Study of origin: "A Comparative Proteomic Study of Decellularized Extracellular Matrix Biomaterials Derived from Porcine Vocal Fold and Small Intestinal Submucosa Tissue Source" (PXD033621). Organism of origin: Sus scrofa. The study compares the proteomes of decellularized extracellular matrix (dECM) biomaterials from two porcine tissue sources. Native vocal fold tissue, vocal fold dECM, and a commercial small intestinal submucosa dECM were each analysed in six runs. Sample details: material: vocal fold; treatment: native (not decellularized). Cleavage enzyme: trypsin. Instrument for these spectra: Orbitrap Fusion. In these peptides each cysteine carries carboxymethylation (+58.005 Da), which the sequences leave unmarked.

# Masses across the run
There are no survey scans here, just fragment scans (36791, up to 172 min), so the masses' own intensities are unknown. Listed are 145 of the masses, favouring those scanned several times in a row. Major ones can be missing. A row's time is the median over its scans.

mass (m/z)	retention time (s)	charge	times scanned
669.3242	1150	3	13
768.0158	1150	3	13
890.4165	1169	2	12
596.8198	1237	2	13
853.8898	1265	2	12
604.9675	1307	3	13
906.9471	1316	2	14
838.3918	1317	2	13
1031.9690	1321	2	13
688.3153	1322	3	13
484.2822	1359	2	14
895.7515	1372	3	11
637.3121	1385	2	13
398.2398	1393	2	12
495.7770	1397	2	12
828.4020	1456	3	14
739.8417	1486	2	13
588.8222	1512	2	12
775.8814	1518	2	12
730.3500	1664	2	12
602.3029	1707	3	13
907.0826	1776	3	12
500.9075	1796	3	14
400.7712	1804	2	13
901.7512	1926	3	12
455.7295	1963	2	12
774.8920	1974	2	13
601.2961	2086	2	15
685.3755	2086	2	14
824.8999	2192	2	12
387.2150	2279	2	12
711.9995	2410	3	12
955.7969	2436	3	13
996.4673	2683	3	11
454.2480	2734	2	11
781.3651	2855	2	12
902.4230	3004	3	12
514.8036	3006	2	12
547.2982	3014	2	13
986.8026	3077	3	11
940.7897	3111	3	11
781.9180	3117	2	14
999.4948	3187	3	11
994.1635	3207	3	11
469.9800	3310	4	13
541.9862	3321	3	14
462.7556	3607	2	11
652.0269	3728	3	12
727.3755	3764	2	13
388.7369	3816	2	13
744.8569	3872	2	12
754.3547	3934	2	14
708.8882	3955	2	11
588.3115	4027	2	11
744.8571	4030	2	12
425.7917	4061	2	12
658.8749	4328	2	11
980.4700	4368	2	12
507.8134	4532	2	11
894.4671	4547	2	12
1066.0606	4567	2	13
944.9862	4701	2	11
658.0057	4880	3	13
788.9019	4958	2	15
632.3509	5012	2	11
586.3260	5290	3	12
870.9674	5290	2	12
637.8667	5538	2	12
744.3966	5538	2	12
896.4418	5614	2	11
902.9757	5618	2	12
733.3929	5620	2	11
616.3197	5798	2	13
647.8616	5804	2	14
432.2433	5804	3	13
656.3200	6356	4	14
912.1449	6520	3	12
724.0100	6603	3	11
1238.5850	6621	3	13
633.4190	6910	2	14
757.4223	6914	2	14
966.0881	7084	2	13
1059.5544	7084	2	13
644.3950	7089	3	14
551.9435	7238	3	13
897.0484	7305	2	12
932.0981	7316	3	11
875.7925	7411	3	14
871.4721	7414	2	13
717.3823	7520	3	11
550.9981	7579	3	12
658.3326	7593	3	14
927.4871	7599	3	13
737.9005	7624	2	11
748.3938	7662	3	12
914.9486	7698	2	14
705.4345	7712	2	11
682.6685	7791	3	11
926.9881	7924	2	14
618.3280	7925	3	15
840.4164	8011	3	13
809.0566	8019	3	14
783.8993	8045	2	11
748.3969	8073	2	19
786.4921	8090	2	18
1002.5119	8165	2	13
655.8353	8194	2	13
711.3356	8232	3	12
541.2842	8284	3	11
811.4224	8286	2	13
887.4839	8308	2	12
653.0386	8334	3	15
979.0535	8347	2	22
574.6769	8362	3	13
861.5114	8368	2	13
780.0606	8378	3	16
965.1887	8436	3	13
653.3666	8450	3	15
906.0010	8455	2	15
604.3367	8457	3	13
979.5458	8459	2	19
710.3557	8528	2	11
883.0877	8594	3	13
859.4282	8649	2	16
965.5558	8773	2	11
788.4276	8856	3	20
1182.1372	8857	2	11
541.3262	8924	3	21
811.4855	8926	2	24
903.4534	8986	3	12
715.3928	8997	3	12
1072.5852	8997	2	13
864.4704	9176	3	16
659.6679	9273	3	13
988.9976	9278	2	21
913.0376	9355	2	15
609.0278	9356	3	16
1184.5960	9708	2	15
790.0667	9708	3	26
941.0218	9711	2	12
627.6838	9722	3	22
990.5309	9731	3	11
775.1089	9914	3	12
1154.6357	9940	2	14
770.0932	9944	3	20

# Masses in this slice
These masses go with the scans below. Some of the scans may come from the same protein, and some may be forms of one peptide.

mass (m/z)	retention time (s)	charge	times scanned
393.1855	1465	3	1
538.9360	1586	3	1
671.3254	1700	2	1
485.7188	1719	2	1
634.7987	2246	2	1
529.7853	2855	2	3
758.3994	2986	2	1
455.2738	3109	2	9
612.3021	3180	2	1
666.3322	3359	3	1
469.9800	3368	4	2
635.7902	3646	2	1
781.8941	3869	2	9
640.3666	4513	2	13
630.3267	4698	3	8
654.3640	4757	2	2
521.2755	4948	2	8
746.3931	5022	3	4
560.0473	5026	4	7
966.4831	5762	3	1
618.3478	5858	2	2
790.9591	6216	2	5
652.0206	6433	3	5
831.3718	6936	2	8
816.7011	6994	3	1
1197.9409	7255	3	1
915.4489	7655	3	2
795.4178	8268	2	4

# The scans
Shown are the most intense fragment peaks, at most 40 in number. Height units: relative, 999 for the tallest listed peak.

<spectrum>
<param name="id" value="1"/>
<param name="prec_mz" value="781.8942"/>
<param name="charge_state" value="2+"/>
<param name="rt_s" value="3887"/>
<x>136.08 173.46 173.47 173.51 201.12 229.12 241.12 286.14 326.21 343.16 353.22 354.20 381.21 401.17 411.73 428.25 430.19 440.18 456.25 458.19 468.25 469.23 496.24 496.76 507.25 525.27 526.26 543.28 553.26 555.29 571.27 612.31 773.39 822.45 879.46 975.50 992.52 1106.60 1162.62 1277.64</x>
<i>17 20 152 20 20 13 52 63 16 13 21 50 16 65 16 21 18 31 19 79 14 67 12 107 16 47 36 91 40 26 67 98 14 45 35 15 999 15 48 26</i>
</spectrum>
Best candidate: unknown

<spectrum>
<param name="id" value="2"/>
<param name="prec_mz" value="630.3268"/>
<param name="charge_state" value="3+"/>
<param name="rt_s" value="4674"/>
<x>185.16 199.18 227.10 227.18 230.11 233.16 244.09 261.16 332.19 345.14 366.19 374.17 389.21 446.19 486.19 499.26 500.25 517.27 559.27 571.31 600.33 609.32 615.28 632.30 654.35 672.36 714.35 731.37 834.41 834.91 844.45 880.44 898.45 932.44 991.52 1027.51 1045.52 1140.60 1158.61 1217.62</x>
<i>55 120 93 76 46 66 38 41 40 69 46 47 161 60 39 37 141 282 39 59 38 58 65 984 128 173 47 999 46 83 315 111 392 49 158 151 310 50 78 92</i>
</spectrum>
Best candidate: ILTQDTPEFLVDQGNAK 99%
Protein: BPI fold containing family B member 1 (BPIFB1, A0A8D1KXC5)
Assignments: 332.19: y3+; 389.21: y4+; 517.27: y5+; 632.30: y6+; 731.37: y7+; 366.19: y7++; 844.45: y8+; 991.52: y9+; 1217.62: y11+; 609.32: y11++; 227.18: b2+; 571.31: b5+; 672.36: b6+; 898.45: b8+; 1045.52: b9+; 1158.61: b10+; 500.25: y5-NH3+; 615.28: y6-NH3+; 714.35: y7-NH3+; 654.35: b6-H2O+; 880.44: b8-H2O+; 1027.51: b9-H2O+; 1140.60: b10-H2O+; 199.18: a2+; 227.10: internal PE; 230.11: internal TQ; 233.16: internal FL-CO; 244.09: internal QD; 261.16: internal FL; 345.14: internal TQD; 374.17: internal PEF; 446.19: internal TQDT

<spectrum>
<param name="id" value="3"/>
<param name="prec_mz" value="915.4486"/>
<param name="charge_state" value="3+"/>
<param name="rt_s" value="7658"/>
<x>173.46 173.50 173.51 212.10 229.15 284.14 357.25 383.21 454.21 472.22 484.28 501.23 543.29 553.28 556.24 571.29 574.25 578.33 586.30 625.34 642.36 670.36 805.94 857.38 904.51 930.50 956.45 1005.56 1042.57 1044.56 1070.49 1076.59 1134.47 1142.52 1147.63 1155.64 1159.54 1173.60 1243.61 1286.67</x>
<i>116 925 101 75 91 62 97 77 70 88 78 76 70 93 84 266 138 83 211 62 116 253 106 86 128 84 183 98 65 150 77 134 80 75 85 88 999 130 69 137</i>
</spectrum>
Best candidate: DATNVGDEGGFAPNILENN(deam)EALELLK 40% / DATNVGDEGGFAPNILEN(deam)NEALELLK 10%
Positional isomers that this scan does not fully resolve.
Protein: Beta-enolase (ENO3, Q1KYT0), if the peptide is right
Assignments, taking the likeliest candidate: 930.50: y8+; 1044.56: y9+; 1173.60: y10+; 1286.67: y11+; 805.94: y14++; 501.23: b5+; 1134.47: b12+

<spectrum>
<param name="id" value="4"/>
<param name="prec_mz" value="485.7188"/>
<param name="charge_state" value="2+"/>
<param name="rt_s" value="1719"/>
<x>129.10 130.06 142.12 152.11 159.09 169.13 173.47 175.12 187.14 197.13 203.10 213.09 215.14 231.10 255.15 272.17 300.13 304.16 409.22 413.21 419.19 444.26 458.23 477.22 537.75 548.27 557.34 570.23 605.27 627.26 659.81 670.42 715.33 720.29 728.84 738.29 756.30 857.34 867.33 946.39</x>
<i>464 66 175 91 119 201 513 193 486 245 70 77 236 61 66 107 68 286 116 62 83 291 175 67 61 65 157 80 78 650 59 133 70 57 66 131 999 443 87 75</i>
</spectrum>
Best candidate: LTEGCSFR 99%
Protein: 40S ribosomal protein S27 (RPS27L, A0A8D0WCZ4)
Assignments: 175.12: y1+; 409.22: y3+; 570.23: y4+; 627.26: y5+; 756.30: y6+; 857.34: y7+; 215.14: b2+; 738.29: y6-H2O+; 197.13: b2-H2O+; 187.14: a2+; 203.10: internal TE-CO; 213.09: internal TE-H2O; 231.10: internal TE
Probable second peptide in the scan: GGGQIIPTAR/2 at m/z 485.28, with 300.13: b4+; 413.21: b5+; 444.26: y4+; 557.34: y5+; 670.42: y6+

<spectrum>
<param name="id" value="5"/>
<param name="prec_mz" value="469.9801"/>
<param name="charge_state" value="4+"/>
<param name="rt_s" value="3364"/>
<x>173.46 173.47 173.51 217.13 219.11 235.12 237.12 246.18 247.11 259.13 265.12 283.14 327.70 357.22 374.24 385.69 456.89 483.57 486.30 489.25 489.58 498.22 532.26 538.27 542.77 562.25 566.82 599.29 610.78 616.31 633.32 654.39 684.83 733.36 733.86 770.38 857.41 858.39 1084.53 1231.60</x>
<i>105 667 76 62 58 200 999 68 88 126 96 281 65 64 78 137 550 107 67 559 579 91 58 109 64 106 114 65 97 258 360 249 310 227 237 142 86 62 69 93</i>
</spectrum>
Best candidate: TYFPHFNLSHGSDQVK 99%
Protein: Hemoglobin subunit alpha (HBA, P01965) (or a close relative)
Assignments: 246.18: y2+; 374.24: y3+; 633.32: y6+; 770.38: y7+; 385.69: y7++; 857.41: y8+; 1084.53: y10+; 542.77: y10++; 1231.60: y11+; 616.31: y11++; 684.83: y12++; 456.89: y12+++; 733.36: y13++; 489.25: y13+++; 538.27: y14+++; 265.12: b2+; 357.22: y3-NH3+; 247.11: b2-H2O+; 237.12: a2+; 235.12: internal PH; 489.58: y13+++ iso1; 733.86: y13++ iso1

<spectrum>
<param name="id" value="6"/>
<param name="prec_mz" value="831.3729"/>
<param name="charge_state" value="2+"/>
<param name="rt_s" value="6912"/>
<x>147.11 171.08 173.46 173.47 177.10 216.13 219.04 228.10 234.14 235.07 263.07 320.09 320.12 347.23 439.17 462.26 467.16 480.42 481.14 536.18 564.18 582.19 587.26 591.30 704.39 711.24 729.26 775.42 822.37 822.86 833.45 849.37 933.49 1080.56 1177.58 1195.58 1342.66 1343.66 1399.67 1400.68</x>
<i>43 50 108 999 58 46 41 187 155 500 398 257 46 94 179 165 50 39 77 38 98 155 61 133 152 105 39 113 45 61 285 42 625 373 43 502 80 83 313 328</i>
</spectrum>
Best candidate: TCGFDFTGALEDISK 99%
Protein: Aspartate aminotransferase, mitochondrial (GOT2, P00506)
Assignments: 147.11: y1+; 234.14: y2+; 347.23: y3+; 462.26: y4+; 591.30: y5+; 704.39: y6+; 775.42: y7+; 933.49: y9+; 1080.56: y10+; 1195.58: y11+; 1342.66: y12+; 1399.67: y13+; 263.07: b2+; 320.09: b3+; 467.16: b4+; 582.19: b5+; 729.26: b6+; 216.13: y2-H2O+; 1177.58: y11-H2O+; 564.18: b5-H2O+; 711.24: b6-H2O+; 235.07: a2+; 439.17: a4+; 822.37: prec-H2O++; 822.86: prec-NH3++; 219.04: internal CG; 320.12: internal GFD; 481.14: internal CGFD; 1343.66: y12+ iso1; 1400.68: y13+ iso1

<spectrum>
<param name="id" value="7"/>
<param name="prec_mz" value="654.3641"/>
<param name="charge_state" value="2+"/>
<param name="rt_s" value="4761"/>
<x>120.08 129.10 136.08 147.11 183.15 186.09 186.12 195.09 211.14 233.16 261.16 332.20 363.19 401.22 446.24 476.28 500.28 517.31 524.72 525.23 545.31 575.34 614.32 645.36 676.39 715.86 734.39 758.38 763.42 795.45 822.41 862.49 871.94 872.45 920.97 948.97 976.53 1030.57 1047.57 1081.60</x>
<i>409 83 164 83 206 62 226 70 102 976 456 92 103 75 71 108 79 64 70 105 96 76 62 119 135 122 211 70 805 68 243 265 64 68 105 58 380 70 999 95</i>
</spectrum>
Best candidate: FLANVSTVLTS(fo)K 70% / FLANVSTVLT(fo)SK 15%
Positional isomers that this scan does not fully resolve.
Protein: Hemoglobin subunit alpha (HBA, P01965) (or a close relative)
Assignments, taking the likeliest candidate: 147.11: y1+; 363.19: y3+; 476.28: y4+; 575.34: y5+; 676.39: y6+; 763.42: y7+; 862.49: y8+; 976.53: y9+; 1047.57: y10+; 261.16: b2+; 332.20: b3+; 446.24: b4+; 545.31: b5+; 129.10: y1-H2O+; 233.16: a2+; 517.31: a5+; 645.36: prec-H2O++; 186.09: internal AN; 120.08: F immonium

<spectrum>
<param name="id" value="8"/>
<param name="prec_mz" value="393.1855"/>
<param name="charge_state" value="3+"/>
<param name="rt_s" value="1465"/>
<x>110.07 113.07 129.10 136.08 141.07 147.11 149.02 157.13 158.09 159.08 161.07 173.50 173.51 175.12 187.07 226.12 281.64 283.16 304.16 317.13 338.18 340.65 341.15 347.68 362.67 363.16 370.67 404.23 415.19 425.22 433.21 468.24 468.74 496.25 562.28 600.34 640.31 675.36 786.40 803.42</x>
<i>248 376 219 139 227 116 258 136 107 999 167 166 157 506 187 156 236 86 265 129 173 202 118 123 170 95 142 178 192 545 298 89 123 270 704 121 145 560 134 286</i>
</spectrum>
Best candidate: DAGMQLHSYR 99%
Protein: Aspartate aminotransferase, mitochondrial (GOT2, P00506)
Assignments: 175.12: y1+; 338.18: y2+; 425.22: y3+; 562.28: y4+; 281.64: y4++; 675.36: y5+; 803.42: y6+; 496.25: y8++; 187.07: b2+; 158.09: y1-NH3+; 786.40: y6-NH3+; 159.08: a2+; 317.13: internal GMQ; 110.07: H immonium; 136.08: Y immonium

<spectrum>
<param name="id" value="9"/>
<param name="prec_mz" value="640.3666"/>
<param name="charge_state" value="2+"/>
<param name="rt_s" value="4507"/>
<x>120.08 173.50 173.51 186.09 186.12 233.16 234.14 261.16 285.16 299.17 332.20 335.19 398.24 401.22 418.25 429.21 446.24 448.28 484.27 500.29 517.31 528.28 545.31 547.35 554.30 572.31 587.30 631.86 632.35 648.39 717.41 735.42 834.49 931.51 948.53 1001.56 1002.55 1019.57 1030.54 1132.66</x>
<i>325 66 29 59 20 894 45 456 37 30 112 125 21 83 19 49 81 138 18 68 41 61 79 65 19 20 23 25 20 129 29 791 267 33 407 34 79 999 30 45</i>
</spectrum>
Best candidate: FLANVSTVLTSK 99%
Protein: Hemoglobin subunit alpha (HBA, P01965) (or a close relative)
Assignments: 234.14: y2+; 335.19: y3+; 448.28: y4+; 547.35: y5+; 648.39: y6+; 735.42: y7+; 834.49: y8+; 948.53: y9+; 1019.57: y10+; 1132.66: y11+; 261.16: b2+; 332.20: b3+; 446.24: b4+; 545.31: b5+; 717.41: y7-H2O+; 931.51: y9-NH3+; 1001.56: y10-H2O+; 1002.55: y10-NH3+; 429.21: b4-NH3+; 528.28: b5-NH3+; 233.16: a2+; 418.25: a4+; 517.31: a5+; 631.86: prec-NH3++; 186.09: internal AN; 285.16: internal ANV; 299.17: internal LAN; 398.24: internal LANV; 120.08: F immonium

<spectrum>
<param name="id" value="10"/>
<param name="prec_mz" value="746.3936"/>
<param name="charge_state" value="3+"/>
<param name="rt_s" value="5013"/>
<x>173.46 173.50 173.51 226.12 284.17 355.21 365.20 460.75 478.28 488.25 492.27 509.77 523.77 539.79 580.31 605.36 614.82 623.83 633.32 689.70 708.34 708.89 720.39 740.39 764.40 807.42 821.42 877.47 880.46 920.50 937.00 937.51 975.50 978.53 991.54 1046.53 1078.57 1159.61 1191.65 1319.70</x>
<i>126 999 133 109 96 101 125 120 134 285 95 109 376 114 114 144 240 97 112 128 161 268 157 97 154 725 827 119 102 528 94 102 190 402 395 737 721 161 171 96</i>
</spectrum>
Best candidate: AVGHLDDLPGALSALSDLHAHK 99%
Protein: Hemoglobin subunit alpha (HBA, P01965) (or a close relative)
Assignments: 284.17: y2+; 355.21: y3+; 492.27: y4+; 605.36: y5+; 720.39: y6+; 807.42: y7+; 920.50: y8+; 460.75: y8++; 991.54: y9+; 1078.57: y10+; 539.79: y10++; 1191.65: y11+; 1319.70: y13+; 708.89: y14++; 880.46: y17++; 937.00: y18++; 689.70: y20+++; 365.20: b4+; 478.28: b5+; 708.34: b7+; 821.42: b8+; 975.50: b10+; 488.25: b10++; 1046.53: b11+; 523.77: b11++; 1159.61: b12+; 580.31: b12++; 623.83: b13++; 614.82: b13-H2O++; 740.39: prec-H2O+++; 226.12: internal PGA

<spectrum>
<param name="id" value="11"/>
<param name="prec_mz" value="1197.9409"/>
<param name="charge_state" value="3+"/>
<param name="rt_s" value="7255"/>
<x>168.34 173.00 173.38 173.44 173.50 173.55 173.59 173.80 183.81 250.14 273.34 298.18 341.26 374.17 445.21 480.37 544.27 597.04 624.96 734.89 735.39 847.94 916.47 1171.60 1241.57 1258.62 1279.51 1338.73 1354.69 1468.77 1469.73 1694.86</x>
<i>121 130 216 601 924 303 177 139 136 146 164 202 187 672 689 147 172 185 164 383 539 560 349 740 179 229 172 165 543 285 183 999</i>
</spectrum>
Best candidate: QVVSVVQDEEAGLPFEAVPEPLSPASPDSVTELR 60%
Protein: Protein Niban 2 (A0A480IMC0), if the peptide is right
Assignments: 916.47: y8+; 1171.60: y11+; 1258.62: y12+; 1468.77: y14+; 734.89: y14++; 1694.86: y16+; 847.94: y16++; 1354.69: b13+; 298.18: internal PLS; 374.17: internal PFE; 445.21: internal PFEA; 544.27: internal PFEAV; 735.39: y14++ iso1

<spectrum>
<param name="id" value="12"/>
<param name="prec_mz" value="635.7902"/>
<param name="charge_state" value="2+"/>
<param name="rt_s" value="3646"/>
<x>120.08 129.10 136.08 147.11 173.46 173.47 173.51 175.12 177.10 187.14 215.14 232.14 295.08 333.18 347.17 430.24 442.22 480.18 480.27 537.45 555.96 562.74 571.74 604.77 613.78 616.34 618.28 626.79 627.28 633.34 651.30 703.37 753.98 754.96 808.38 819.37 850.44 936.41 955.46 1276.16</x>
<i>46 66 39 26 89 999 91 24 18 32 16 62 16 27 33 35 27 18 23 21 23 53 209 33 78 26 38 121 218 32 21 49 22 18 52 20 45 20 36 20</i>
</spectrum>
Best candidate: TGTCFSGLVN(deam)GR 90%
Protein: Fibrillin-2 (A0A8D1AIW6)
Assignments: 175.12: y1+; 232.14: y2+; 347.17: y3+; 616.34: y6+; 703.37: y7+; 850.44: y8+; 626.79: prec-H2O++; 627.28: prec-NH3++; 120.08: F immonium

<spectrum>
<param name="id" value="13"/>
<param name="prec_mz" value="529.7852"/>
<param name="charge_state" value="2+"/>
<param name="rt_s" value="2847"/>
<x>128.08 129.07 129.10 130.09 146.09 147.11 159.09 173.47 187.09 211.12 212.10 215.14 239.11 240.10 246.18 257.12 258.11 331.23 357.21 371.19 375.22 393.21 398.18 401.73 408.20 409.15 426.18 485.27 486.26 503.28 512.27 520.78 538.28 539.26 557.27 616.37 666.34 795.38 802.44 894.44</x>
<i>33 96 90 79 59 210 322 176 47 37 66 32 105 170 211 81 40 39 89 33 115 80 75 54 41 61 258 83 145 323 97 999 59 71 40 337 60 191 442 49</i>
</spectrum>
Best candidate: QQWLQEVK 99%
Protein: Aspartate aminotransferase, mitochondrial (GOT2, P00506)
Assignments: 147.11: y1+; 246.18: y2+; 375.22: y3+; 503.28: y4+; 616.37: y5+; 802.44: y6+; 401.73: y6++; 257.12: b2+; 129.10: y1-H2O+; 130.09: y1-NH3+; 357.21: y3-H2O+; 485.27: y4-H2O+; 486.26: y4-NH3+; 393.21: y6-NH3++; 239.11: b2-H2O+; 240.10: b2-NH3+; 426.18: b3-NH3+; 538.28: b4-H2O+; 539.26: b4-NH3+; 666.34: b5-H2O+; 795.38: b6-H2O+; 894.44: b7-H2O+; 520.78: prec-H2O++; 258.11: internal QE; 371.19: internal LQE; 557.27: internal WLQE; 159.09: W immonium

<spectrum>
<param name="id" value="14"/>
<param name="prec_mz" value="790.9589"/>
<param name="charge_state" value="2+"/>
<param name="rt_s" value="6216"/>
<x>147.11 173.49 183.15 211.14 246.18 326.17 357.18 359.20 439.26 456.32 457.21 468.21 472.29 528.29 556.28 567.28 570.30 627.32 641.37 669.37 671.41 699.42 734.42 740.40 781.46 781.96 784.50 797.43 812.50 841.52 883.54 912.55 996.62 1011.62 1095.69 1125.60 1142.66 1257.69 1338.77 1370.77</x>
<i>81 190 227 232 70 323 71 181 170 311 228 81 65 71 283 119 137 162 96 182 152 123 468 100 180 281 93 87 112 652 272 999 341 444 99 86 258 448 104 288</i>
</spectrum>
Best candidate: IPLDMVAGLNTPLVK 99%
Protein: BPI fold containing family B member 1 (BPIFB1, A0A8D1KXC5)
Assignments: 147.11: y1+; 246.18: y2+; 456.32: y4+; 671.41: y6+; 784.50: y7+; 841.52: y8+; 912.55: y9+; 1011.62: y10+; 1142.66: y11+; 1257.69: y12+; 1370.77: y13+; 734.42: y14++; 211.14: b2+; 439.26: b4+; 570.30: b5+; 669.37: b6+; 740.40: b7+; 797.43: b8+; 1125.60: b11+; 183.15: a2+; 641.37: a6+; 781.96: prec-H2O++; 326.17: internal PLD; 457.21: internal PLDM; 556.28: internal PLDMV; 627.32: internal PLDMVA
Probable second peptide in the scan: QLDQVIAINLLPSR/2 at m/z 790.46, with 357.18: b3+; 359.20: y3+; 472.29: y4+; 699.42: y6+; 812.50: y7+; 883.54: y8+; 996.62: y9+; 1095.69: y10+; 1338.77: y12+

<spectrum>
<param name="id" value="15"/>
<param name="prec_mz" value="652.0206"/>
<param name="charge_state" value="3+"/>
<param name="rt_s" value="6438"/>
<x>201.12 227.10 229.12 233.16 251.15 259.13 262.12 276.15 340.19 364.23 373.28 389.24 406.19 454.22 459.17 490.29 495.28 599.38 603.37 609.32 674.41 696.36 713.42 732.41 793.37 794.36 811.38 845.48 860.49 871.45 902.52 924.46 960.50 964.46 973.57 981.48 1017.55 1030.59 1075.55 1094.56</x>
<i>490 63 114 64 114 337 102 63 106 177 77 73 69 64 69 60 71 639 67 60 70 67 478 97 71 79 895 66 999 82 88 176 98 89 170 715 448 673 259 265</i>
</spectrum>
Best candidate: IHLMNSDIGLFNPELLK 99%
Protein: BPI fold containing family B member 1 (BPIFB1, A0A8D1KXC5)
Assignments: 373.28: y3+; 599.38: y5+; 713.42: y6+; 860.49: y7+; 973.57: y8+; 1030.59: y9+; 251.15: b2+; 364.23: b3+; 495.28: b4+; 609.32: b5+; 811.38: b7+; 406.19: b7++; 924.46: b8+; 981.48: b9+; 1094.56: b10+; 793.37: b7-H2O+; 454.22: b8-NH3++; 201.12: internal DI-CO; 227.10: internal PE; 229.12: internal DI; 262.12: internal FN; 340.19: internal PEL

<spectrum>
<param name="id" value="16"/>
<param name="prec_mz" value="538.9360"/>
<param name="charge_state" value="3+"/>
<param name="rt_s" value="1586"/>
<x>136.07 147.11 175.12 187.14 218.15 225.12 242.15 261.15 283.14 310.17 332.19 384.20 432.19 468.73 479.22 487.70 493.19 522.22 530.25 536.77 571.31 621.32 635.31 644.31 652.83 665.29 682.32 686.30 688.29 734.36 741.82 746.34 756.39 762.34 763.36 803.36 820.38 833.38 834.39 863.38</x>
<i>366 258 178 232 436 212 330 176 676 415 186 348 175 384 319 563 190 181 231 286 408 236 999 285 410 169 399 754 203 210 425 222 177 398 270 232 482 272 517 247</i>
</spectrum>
Best candidate: FYKENLGQGVM(ox)ANK 99%
Protein: Epoxide hydrolase 1 (EPHX1, P79381)
Assignments: 147.11: y1+; 261.15: y2+; 332.19: y3+; 479.22: y4+; 635.31: y6+; 820.38: y8+; 652.83: y12++; 734.36: y13++; 682.32: b5+; 571.31: y6-CH4SO+; 746.34: y7-NH3+; 756.39: y8-CH4SO+; 803.36: y8-NH3+; 644.31: y12-NH3++; 665.29: b5-NH3+; 283.14: a2+; 136.07: Y immonium

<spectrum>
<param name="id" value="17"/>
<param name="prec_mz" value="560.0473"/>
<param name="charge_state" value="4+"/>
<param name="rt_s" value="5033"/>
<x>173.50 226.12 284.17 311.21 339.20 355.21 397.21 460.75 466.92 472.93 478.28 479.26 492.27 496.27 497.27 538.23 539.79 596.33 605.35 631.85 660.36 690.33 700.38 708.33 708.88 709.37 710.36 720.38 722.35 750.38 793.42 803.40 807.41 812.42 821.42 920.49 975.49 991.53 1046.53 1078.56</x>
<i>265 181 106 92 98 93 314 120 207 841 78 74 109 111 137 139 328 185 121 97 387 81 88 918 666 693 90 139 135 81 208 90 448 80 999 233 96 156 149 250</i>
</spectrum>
The same neutral mass as scan 10, in a different charge state and at about the same time. Recurring here: scan 10's y6+, y7+, y8+, y8++, y9+, y10+, y10++ and y14++.
Best candidate: AVGHLDDLPGALSALSDLHAHK 99%
Protein: Hemoglobin subunit alpha (HBA, P01965) (or a close relative)
Assignments: 284.17: y2+; 355.21: y3+; 492.27: y4+; 605.35: y5+; 720.38: y6+; 807.41: y7+; 920.49: y8+; 460.75: y8++; 991.53: y9+; 496.27: y9++; 1078.56: y10+; 539.79: y10++; 596.33: y11++; 631.85: y12++; 660.36: y13++; 708.88: y14++; 472.93: y14+++; 478.28: b5+; 708.33: b7+; 821.42: b8+; 975.49: b10+; 1046.53: b11+; 690.33: b7-H2O+; 803.40: b8-H2O+; 793.42: a8+; 226.12: internal PGA; 339.20: internal LPGA; 497.27: internal PGALSA

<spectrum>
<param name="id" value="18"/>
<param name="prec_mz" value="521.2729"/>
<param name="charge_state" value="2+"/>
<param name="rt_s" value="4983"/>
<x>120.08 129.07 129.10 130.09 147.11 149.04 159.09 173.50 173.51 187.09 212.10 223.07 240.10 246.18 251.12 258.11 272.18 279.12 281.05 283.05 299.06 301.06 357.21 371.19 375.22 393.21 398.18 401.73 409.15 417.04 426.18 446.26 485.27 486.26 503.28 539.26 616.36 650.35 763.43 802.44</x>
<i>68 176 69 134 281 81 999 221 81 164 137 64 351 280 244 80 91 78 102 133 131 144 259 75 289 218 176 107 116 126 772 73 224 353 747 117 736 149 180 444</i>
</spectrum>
Compared with scan 13, the neutral mass is about 17.02 Da lighter. The peaks in common include scan 13's y1+, y2+, y3+, y4+, y5+, y6+ and y6++. Shifted by that mass: scan 13's b2+ to 240.10.
Best candidate: (pyro)-QQWLQEVK 99%
Protein: Aspartate aminotransferase, mitochondrial (GOT2, P00506)
Assignments: 147.11: y1+; 246.18: y2+; 375.22: y3+; 503.28: y4+; 616.36: y5+; 802.44: y6+; 401.73: y6++; 240.10: b2+; 426.18: b3+; 539.26: b4+; 129.10: y1-H2O+; 130.09: y1-NH3+; 357.21: y3-H2O+; 485.27: y4-H2O+; 486.26: y4-NH3+; 393.21: y6-NH3++; 223.07: b2-NH3+; 409.15: b3-NH3+; 212.10: a2+; 398.18: a3+; 258.11: internal QE; 371.19: internal LQE; 159.09: W immonium

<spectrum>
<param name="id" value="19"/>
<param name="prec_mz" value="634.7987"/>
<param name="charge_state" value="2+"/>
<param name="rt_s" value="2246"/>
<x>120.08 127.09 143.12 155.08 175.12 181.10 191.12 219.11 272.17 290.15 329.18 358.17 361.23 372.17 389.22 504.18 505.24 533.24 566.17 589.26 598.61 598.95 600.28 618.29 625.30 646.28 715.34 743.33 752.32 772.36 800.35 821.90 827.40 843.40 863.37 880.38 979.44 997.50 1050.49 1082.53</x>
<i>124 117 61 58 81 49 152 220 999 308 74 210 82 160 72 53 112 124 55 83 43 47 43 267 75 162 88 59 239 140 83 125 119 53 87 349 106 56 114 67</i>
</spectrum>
Best candidate: FAAVQYSDDPR 99%
Protein: Collagen alpha-1(VII) chain (COL7A1, A0A8D1EJ20)
Assignments: 175.12: y1+; 272.17: y2+; 589.26: y5+; 752.32: y6+; 880.38: y7+; 979.44: y8+; 1050.49: y9+; 219.11: b2+; 290.15: b3+; 389.22: b4+; 191.12: a2+; 361.23: a4+; 120.08: F immonium

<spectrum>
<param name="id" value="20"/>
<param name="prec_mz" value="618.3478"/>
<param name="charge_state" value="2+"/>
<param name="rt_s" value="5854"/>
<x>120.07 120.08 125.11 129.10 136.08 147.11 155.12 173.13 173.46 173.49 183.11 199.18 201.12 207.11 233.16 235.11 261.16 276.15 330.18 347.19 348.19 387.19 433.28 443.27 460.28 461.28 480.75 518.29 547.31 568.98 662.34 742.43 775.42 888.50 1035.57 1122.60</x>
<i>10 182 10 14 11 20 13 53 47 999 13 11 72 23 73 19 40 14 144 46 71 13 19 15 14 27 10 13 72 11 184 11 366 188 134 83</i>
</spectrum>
Best candidate: ISFKIEEEIK 50% / ISFIKEEEIK 45%
The order of two neighbouring residues is in doubt.
Protein: L1 transposable element RRM domain-containing protein (A0A4X1TQ32), if the peptide is right
Assignments, taking the likeliest candidate: 147.11: y1+; 888.50: y7+; 1035.57: y8+; 1122.60: y9+; 201.12: b2+; 348.19: b3+; 129.10: y1-H2O+; 183.11: b2-H2O+; 330.18: b3-H2O+; 173.13: a2+; 120.08: F immonium

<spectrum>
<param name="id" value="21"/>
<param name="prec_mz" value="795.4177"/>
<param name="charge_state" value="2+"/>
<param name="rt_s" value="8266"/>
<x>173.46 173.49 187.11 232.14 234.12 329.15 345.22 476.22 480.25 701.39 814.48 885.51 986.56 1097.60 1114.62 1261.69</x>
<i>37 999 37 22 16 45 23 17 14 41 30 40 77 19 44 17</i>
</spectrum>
Best candidate: N(deam)VNFQTAINEILGR 65% / NVN(deam)FQTAINEILGR 35%
Positional isomers that this scan does not fully resolve.
Protein: C4a anaphylatoxin (A0A8D1JAI8)
Assignments, taking the likeliest candidate: 232.14: y2+; 345.22: y3+; 701.39: y6+; 814.48: y7+; 885.51: y8+; 986.56: y9+; 1114.62: y10+; 1261.69: y11+; 329.15: b3+; 476.22: b4+; 1097.60: y10-NH3+; 187.11: a2+

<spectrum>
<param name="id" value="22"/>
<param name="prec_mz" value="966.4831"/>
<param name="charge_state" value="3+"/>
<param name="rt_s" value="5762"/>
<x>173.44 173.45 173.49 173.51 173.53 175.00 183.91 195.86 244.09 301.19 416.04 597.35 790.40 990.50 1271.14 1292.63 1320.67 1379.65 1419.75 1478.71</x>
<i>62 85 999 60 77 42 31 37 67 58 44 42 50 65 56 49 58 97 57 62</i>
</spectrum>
Best candidate: DQITQLPTHNTAVVSSNTDFAFSLYK 90%
Protein: Serpin domain-containing protein (LOC396684, F1SCC7)
Assignments: 990.50: y8+; 1292.63: y11+; 1379.65: y12+; 1478.71: y13+; 1271.14: y23++; 244.09: b2+; 1320.67: b12+

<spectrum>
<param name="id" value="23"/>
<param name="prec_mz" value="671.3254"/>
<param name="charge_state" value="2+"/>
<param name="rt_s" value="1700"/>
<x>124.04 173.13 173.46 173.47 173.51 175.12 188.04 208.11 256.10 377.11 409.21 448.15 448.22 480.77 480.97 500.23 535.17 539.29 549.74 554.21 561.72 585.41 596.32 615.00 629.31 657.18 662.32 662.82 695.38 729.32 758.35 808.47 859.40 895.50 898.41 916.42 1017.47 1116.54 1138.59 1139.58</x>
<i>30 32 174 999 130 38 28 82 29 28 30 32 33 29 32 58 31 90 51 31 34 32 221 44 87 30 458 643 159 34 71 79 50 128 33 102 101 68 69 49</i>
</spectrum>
Best candidate: QPVTGTEGAYYR 99%
Protein: LIM and cysteine-rich domains protein 1 (LMCD1, Q5PXT2)
Assignments: 175.12: y1+; 629.31: y5+; 758.35: y6+; 859.40: y7+; 916.42: y8+; 1017.47: y9+; 1116.54: y10+; 898.41: y8-H2O+; 500.23: y9-H2O++; 208.11: b2-H2O+; 409.21: b4-NH3+; 662.32: prec-H2O++; 662.82: prec-H2O++ iso1

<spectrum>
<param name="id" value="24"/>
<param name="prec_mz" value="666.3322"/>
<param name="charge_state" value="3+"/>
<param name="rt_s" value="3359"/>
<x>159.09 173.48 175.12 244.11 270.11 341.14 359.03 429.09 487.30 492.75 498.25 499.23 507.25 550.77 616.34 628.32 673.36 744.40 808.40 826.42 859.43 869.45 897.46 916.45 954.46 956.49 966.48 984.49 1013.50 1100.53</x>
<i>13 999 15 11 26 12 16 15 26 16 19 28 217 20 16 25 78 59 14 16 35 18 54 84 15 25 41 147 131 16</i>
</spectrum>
Best candidate: GWLRDPTASPGDAGEQAIR 99%
Protein: Vinculin (VCL, P26234)
Assignments: 175.12: y1+; 487.30: y4+; 616.34: y5+; 673.36: y6+; 744.40: y7+; 859.43: y8+; 916.45: y9+; 1013.50: y10+; 507.25: y10++; 1100.53: y11+; 550.77: y11++; 244.11: b2+; 628.32: b5+; 826.42: b7+; 897.46: b8+; 984.49: b9+; 492.75: b9++; 498.25: y10-H2O++; 808.40: b7-H2O+; 966.48: b9-H2O+; 956.49: a9+; 270.11: internal PGD; 341.14: internal PGDA; 159.09: W immonium

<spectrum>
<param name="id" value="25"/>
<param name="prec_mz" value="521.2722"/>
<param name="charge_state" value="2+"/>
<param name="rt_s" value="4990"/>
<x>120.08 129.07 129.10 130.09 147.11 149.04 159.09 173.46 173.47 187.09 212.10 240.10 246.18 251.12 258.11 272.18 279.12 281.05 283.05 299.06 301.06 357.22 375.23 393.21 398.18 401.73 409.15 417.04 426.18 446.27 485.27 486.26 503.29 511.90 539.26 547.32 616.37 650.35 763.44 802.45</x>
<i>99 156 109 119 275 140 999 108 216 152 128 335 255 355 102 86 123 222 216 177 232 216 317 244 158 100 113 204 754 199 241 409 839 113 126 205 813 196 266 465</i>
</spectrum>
Same precursor as scan 18 and at about the same time. The peaks in common include scan 18's b4+, y1+, y2+, y3+, y4+, y5+, y6+ and y6++.
Best candidate: (pyro)-QQWLQEVK 99%
Protein: Aspartate aminotransferase, mitochondrial (GOT2, P00506)
Assignments: 147.11: y1+; 246.18: y2+; 375.23: y3+; 503.29: y4+; 616.37: y5+; 802.45: y6+; 401.73: y6++; 240.10: b2+; 426.18: b3+; 539.26: b4+; 129.10: y1-H2O+; 130.09: y1-NH3+; 357.22: y3-H2O+; 485.27: y4-H2O+; 486.26: y4-NH3+; 393.21: y6-NH3++; 409.15: b3-NH3+; 212.10: a2+; 398.18: a3+; 258.11: internal QE; 159.09: W immonium

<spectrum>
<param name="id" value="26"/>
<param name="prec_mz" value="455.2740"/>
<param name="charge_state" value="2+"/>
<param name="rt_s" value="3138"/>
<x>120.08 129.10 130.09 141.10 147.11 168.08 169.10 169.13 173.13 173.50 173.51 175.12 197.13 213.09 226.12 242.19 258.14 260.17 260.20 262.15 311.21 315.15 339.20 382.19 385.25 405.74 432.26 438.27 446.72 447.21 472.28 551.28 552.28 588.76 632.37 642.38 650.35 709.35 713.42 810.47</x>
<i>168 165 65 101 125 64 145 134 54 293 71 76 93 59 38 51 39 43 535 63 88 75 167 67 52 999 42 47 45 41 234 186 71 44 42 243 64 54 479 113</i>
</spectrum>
Best candidate: VPAGLPDLK 99%
Protein: Biglycan (A0A481D0A9)
Assignments: 147.11: y1+; 260.20: y2+; 472.28: y4+; 642.38: y6+; 713.42: y7+; 810.47: y8+; 405.74: y8++; 197.13: b2+; 438.27: b5+; 650.35: b7+; 129.10: y1-H2O+; 130.09: y1-NH3+; 242.19: y2-H2O+; 169.13: a2+; 141.10: internal PA-CO; 169.10: internal PA; 213.09: internal PD; 226.12: internal PAG; 339.20: internal PAGL; 551.28: internal PAGLPD

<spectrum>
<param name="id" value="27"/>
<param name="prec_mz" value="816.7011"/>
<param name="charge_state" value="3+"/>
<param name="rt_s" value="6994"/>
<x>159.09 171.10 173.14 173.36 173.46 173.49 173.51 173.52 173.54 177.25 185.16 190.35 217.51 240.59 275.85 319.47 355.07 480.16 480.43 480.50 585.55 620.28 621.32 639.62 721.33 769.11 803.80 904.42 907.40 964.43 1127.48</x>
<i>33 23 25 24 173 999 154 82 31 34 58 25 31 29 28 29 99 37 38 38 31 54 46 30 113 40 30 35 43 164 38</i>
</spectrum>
Best candidate: LVTSPCCIVTSTYGWTANMER 90%
Protein: Heat shock protein HSP 90-alpha (HSP90AA1, O02705)
Assignments: 620.28: y5+; 721.33: y6+; 907.40: y7+; 964.43: y8+; 1127.48: y9+; 185.16: a2+; 159.09: W immonium

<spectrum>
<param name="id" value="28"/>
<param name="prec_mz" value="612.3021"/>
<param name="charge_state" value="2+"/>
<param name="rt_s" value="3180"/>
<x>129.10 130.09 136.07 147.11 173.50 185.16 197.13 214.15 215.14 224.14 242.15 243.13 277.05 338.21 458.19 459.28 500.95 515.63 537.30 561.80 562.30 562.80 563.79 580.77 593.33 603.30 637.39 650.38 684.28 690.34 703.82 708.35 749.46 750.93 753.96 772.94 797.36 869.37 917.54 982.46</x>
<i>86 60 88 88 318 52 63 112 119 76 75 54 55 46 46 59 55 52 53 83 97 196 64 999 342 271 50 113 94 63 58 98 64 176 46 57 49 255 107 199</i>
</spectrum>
Best candidate: QLICDPSYVK 99%
Protein: Rab GDP dissociation inhibitor beta (GDI2, Q6Q7J2)
Assignments: 147.11: y1+; 593.33: y5+; 708.35: y6+; 869.37: y7+; 982.46: y8+; 242.15: b2+; 129.10: y1-H2O+; 130.09: y1-NH3+; 690.34: y6-H2O+; 224.14: b2-H2O+; 338.21: b3-NH3+; 214.15: a2+; 603.30: prec-H2O++; 136.07: Y immonium

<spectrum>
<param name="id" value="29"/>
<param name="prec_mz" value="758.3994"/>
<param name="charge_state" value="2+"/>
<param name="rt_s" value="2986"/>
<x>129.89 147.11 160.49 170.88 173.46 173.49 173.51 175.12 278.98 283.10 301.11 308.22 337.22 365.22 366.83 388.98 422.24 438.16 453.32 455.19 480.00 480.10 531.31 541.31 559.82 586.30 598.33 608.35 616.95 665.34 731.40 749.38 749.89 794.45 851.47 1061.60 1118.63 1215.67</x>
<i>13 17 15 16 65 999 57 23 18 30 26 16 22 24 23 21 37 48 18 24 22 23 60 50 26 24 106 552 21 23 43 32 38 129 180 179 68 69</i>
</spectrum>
Best candidate: no reliable match

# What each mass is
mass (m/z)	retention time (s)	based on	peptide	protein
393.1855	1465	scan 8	DAGMQLHSYR	GOT2
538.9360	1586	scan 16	FYKENLGQGVM(ox)ANK	EPHX1
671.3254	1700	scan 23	QPVTGTEGAYYR	LMCD1
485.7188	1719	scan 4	LTEGCSFR	RPS27L
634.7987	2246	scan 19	FAAVQYSDDPR	COL7A1
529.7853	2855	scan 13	QQWLQEVK	GOT2
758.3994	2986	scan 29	unassigned	-
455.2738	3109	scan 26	VPAGLPDLK	Biglycan (A0A481D0A9)
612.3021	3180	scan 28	QLICDPSYVK	GDI2
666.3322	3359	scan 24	GWLRDPTASPGDAGEQAIR	VCL
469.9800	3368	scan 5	TYFPHFNLSHGSDQVK	HBA (or a close relative)
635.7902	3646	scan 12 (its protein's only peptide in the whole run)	TGTCFSGLVN(deam)GR	Fibrillin-2 (A0A8D1AIW6) (rests on one peptide)
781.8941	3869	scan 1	unassigned	-
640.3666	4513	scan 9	FLANVSTVLTSK	HBA (or a close relative)
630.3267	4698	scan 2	ILTQDTPEFLVDQGNAK	BPIFB1
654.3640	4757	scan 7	FLANVSTVLTS(fo)K (site uncertain)	HBA (or a close relative)
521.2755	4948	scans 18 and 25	(pyro)-QQWLQEVK	GOT2
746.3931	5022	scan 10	AVGHLDDLPGALSALSDLHAHK	HBA (or a close relative)
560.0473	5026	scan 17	AVGHLDDLPGALSALSDLHAHK	HBA (or a close relative)
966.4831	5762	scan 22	DQITQLPTHNTAVVSSNTDFAFSLYK	Serpin domain-containing protein (F1SCC7)
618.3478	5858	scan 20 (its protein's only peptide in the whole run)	ISFKIEEEIK (uncertain)	L1 transposable element RRM domain-containing protein (A0A4X1TQ32), if the peptide is right (rests on one peptide)
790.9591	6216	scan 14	IPLDMVAGLNTPLVK	BPIFB1
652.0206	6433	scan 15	IHLMNSDIGLFNPELLK	BPIFB1
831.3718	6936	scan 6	TCGFDFTGALEDISK	GOT2
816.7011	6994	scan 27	LVTSPCCIVTSTYGWTANMER	HSP90AA1
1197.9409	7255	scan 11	QVVSVVQDEEAGLPFEAVPEPLSPASPDSVTELR (uncertain)	Protein Niban 2 (A0A480IMC0), if the peptide is right
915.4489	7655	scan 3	DATNVGDEGGFAPNILENN(deam)EALELLK (only a guess)	ENO3, if the peptide is right
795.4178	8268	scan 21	N(deam)VNFQTAINEILGR (site uncertain)	C4a anaphylatoxin (A0A8D1JAI8)

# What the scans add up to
- Scans 2, 14 and 15: 3 peptides of BPI fold containing family B member 1 (BPIFB1, A0A8D1KXC5). These scans cover residues 109-123, 337-353 and 404-420 of its 472 residues.
- Scans 5, 7, 9, 10 and 17: 3 peptides of Hemoglobin subunit alpha (HBA, P01965). These scans cover residues 41-56, 69-90 and 128-139 of its 141 residues.
- Scans 6, 8, 13, 18 and 25: 3 peptides of Aspartate aminotransferase, mitochondrial (GOT2, P00506). These scans cover residues 171-180, 186-200 and 338-345 of its 430 residues.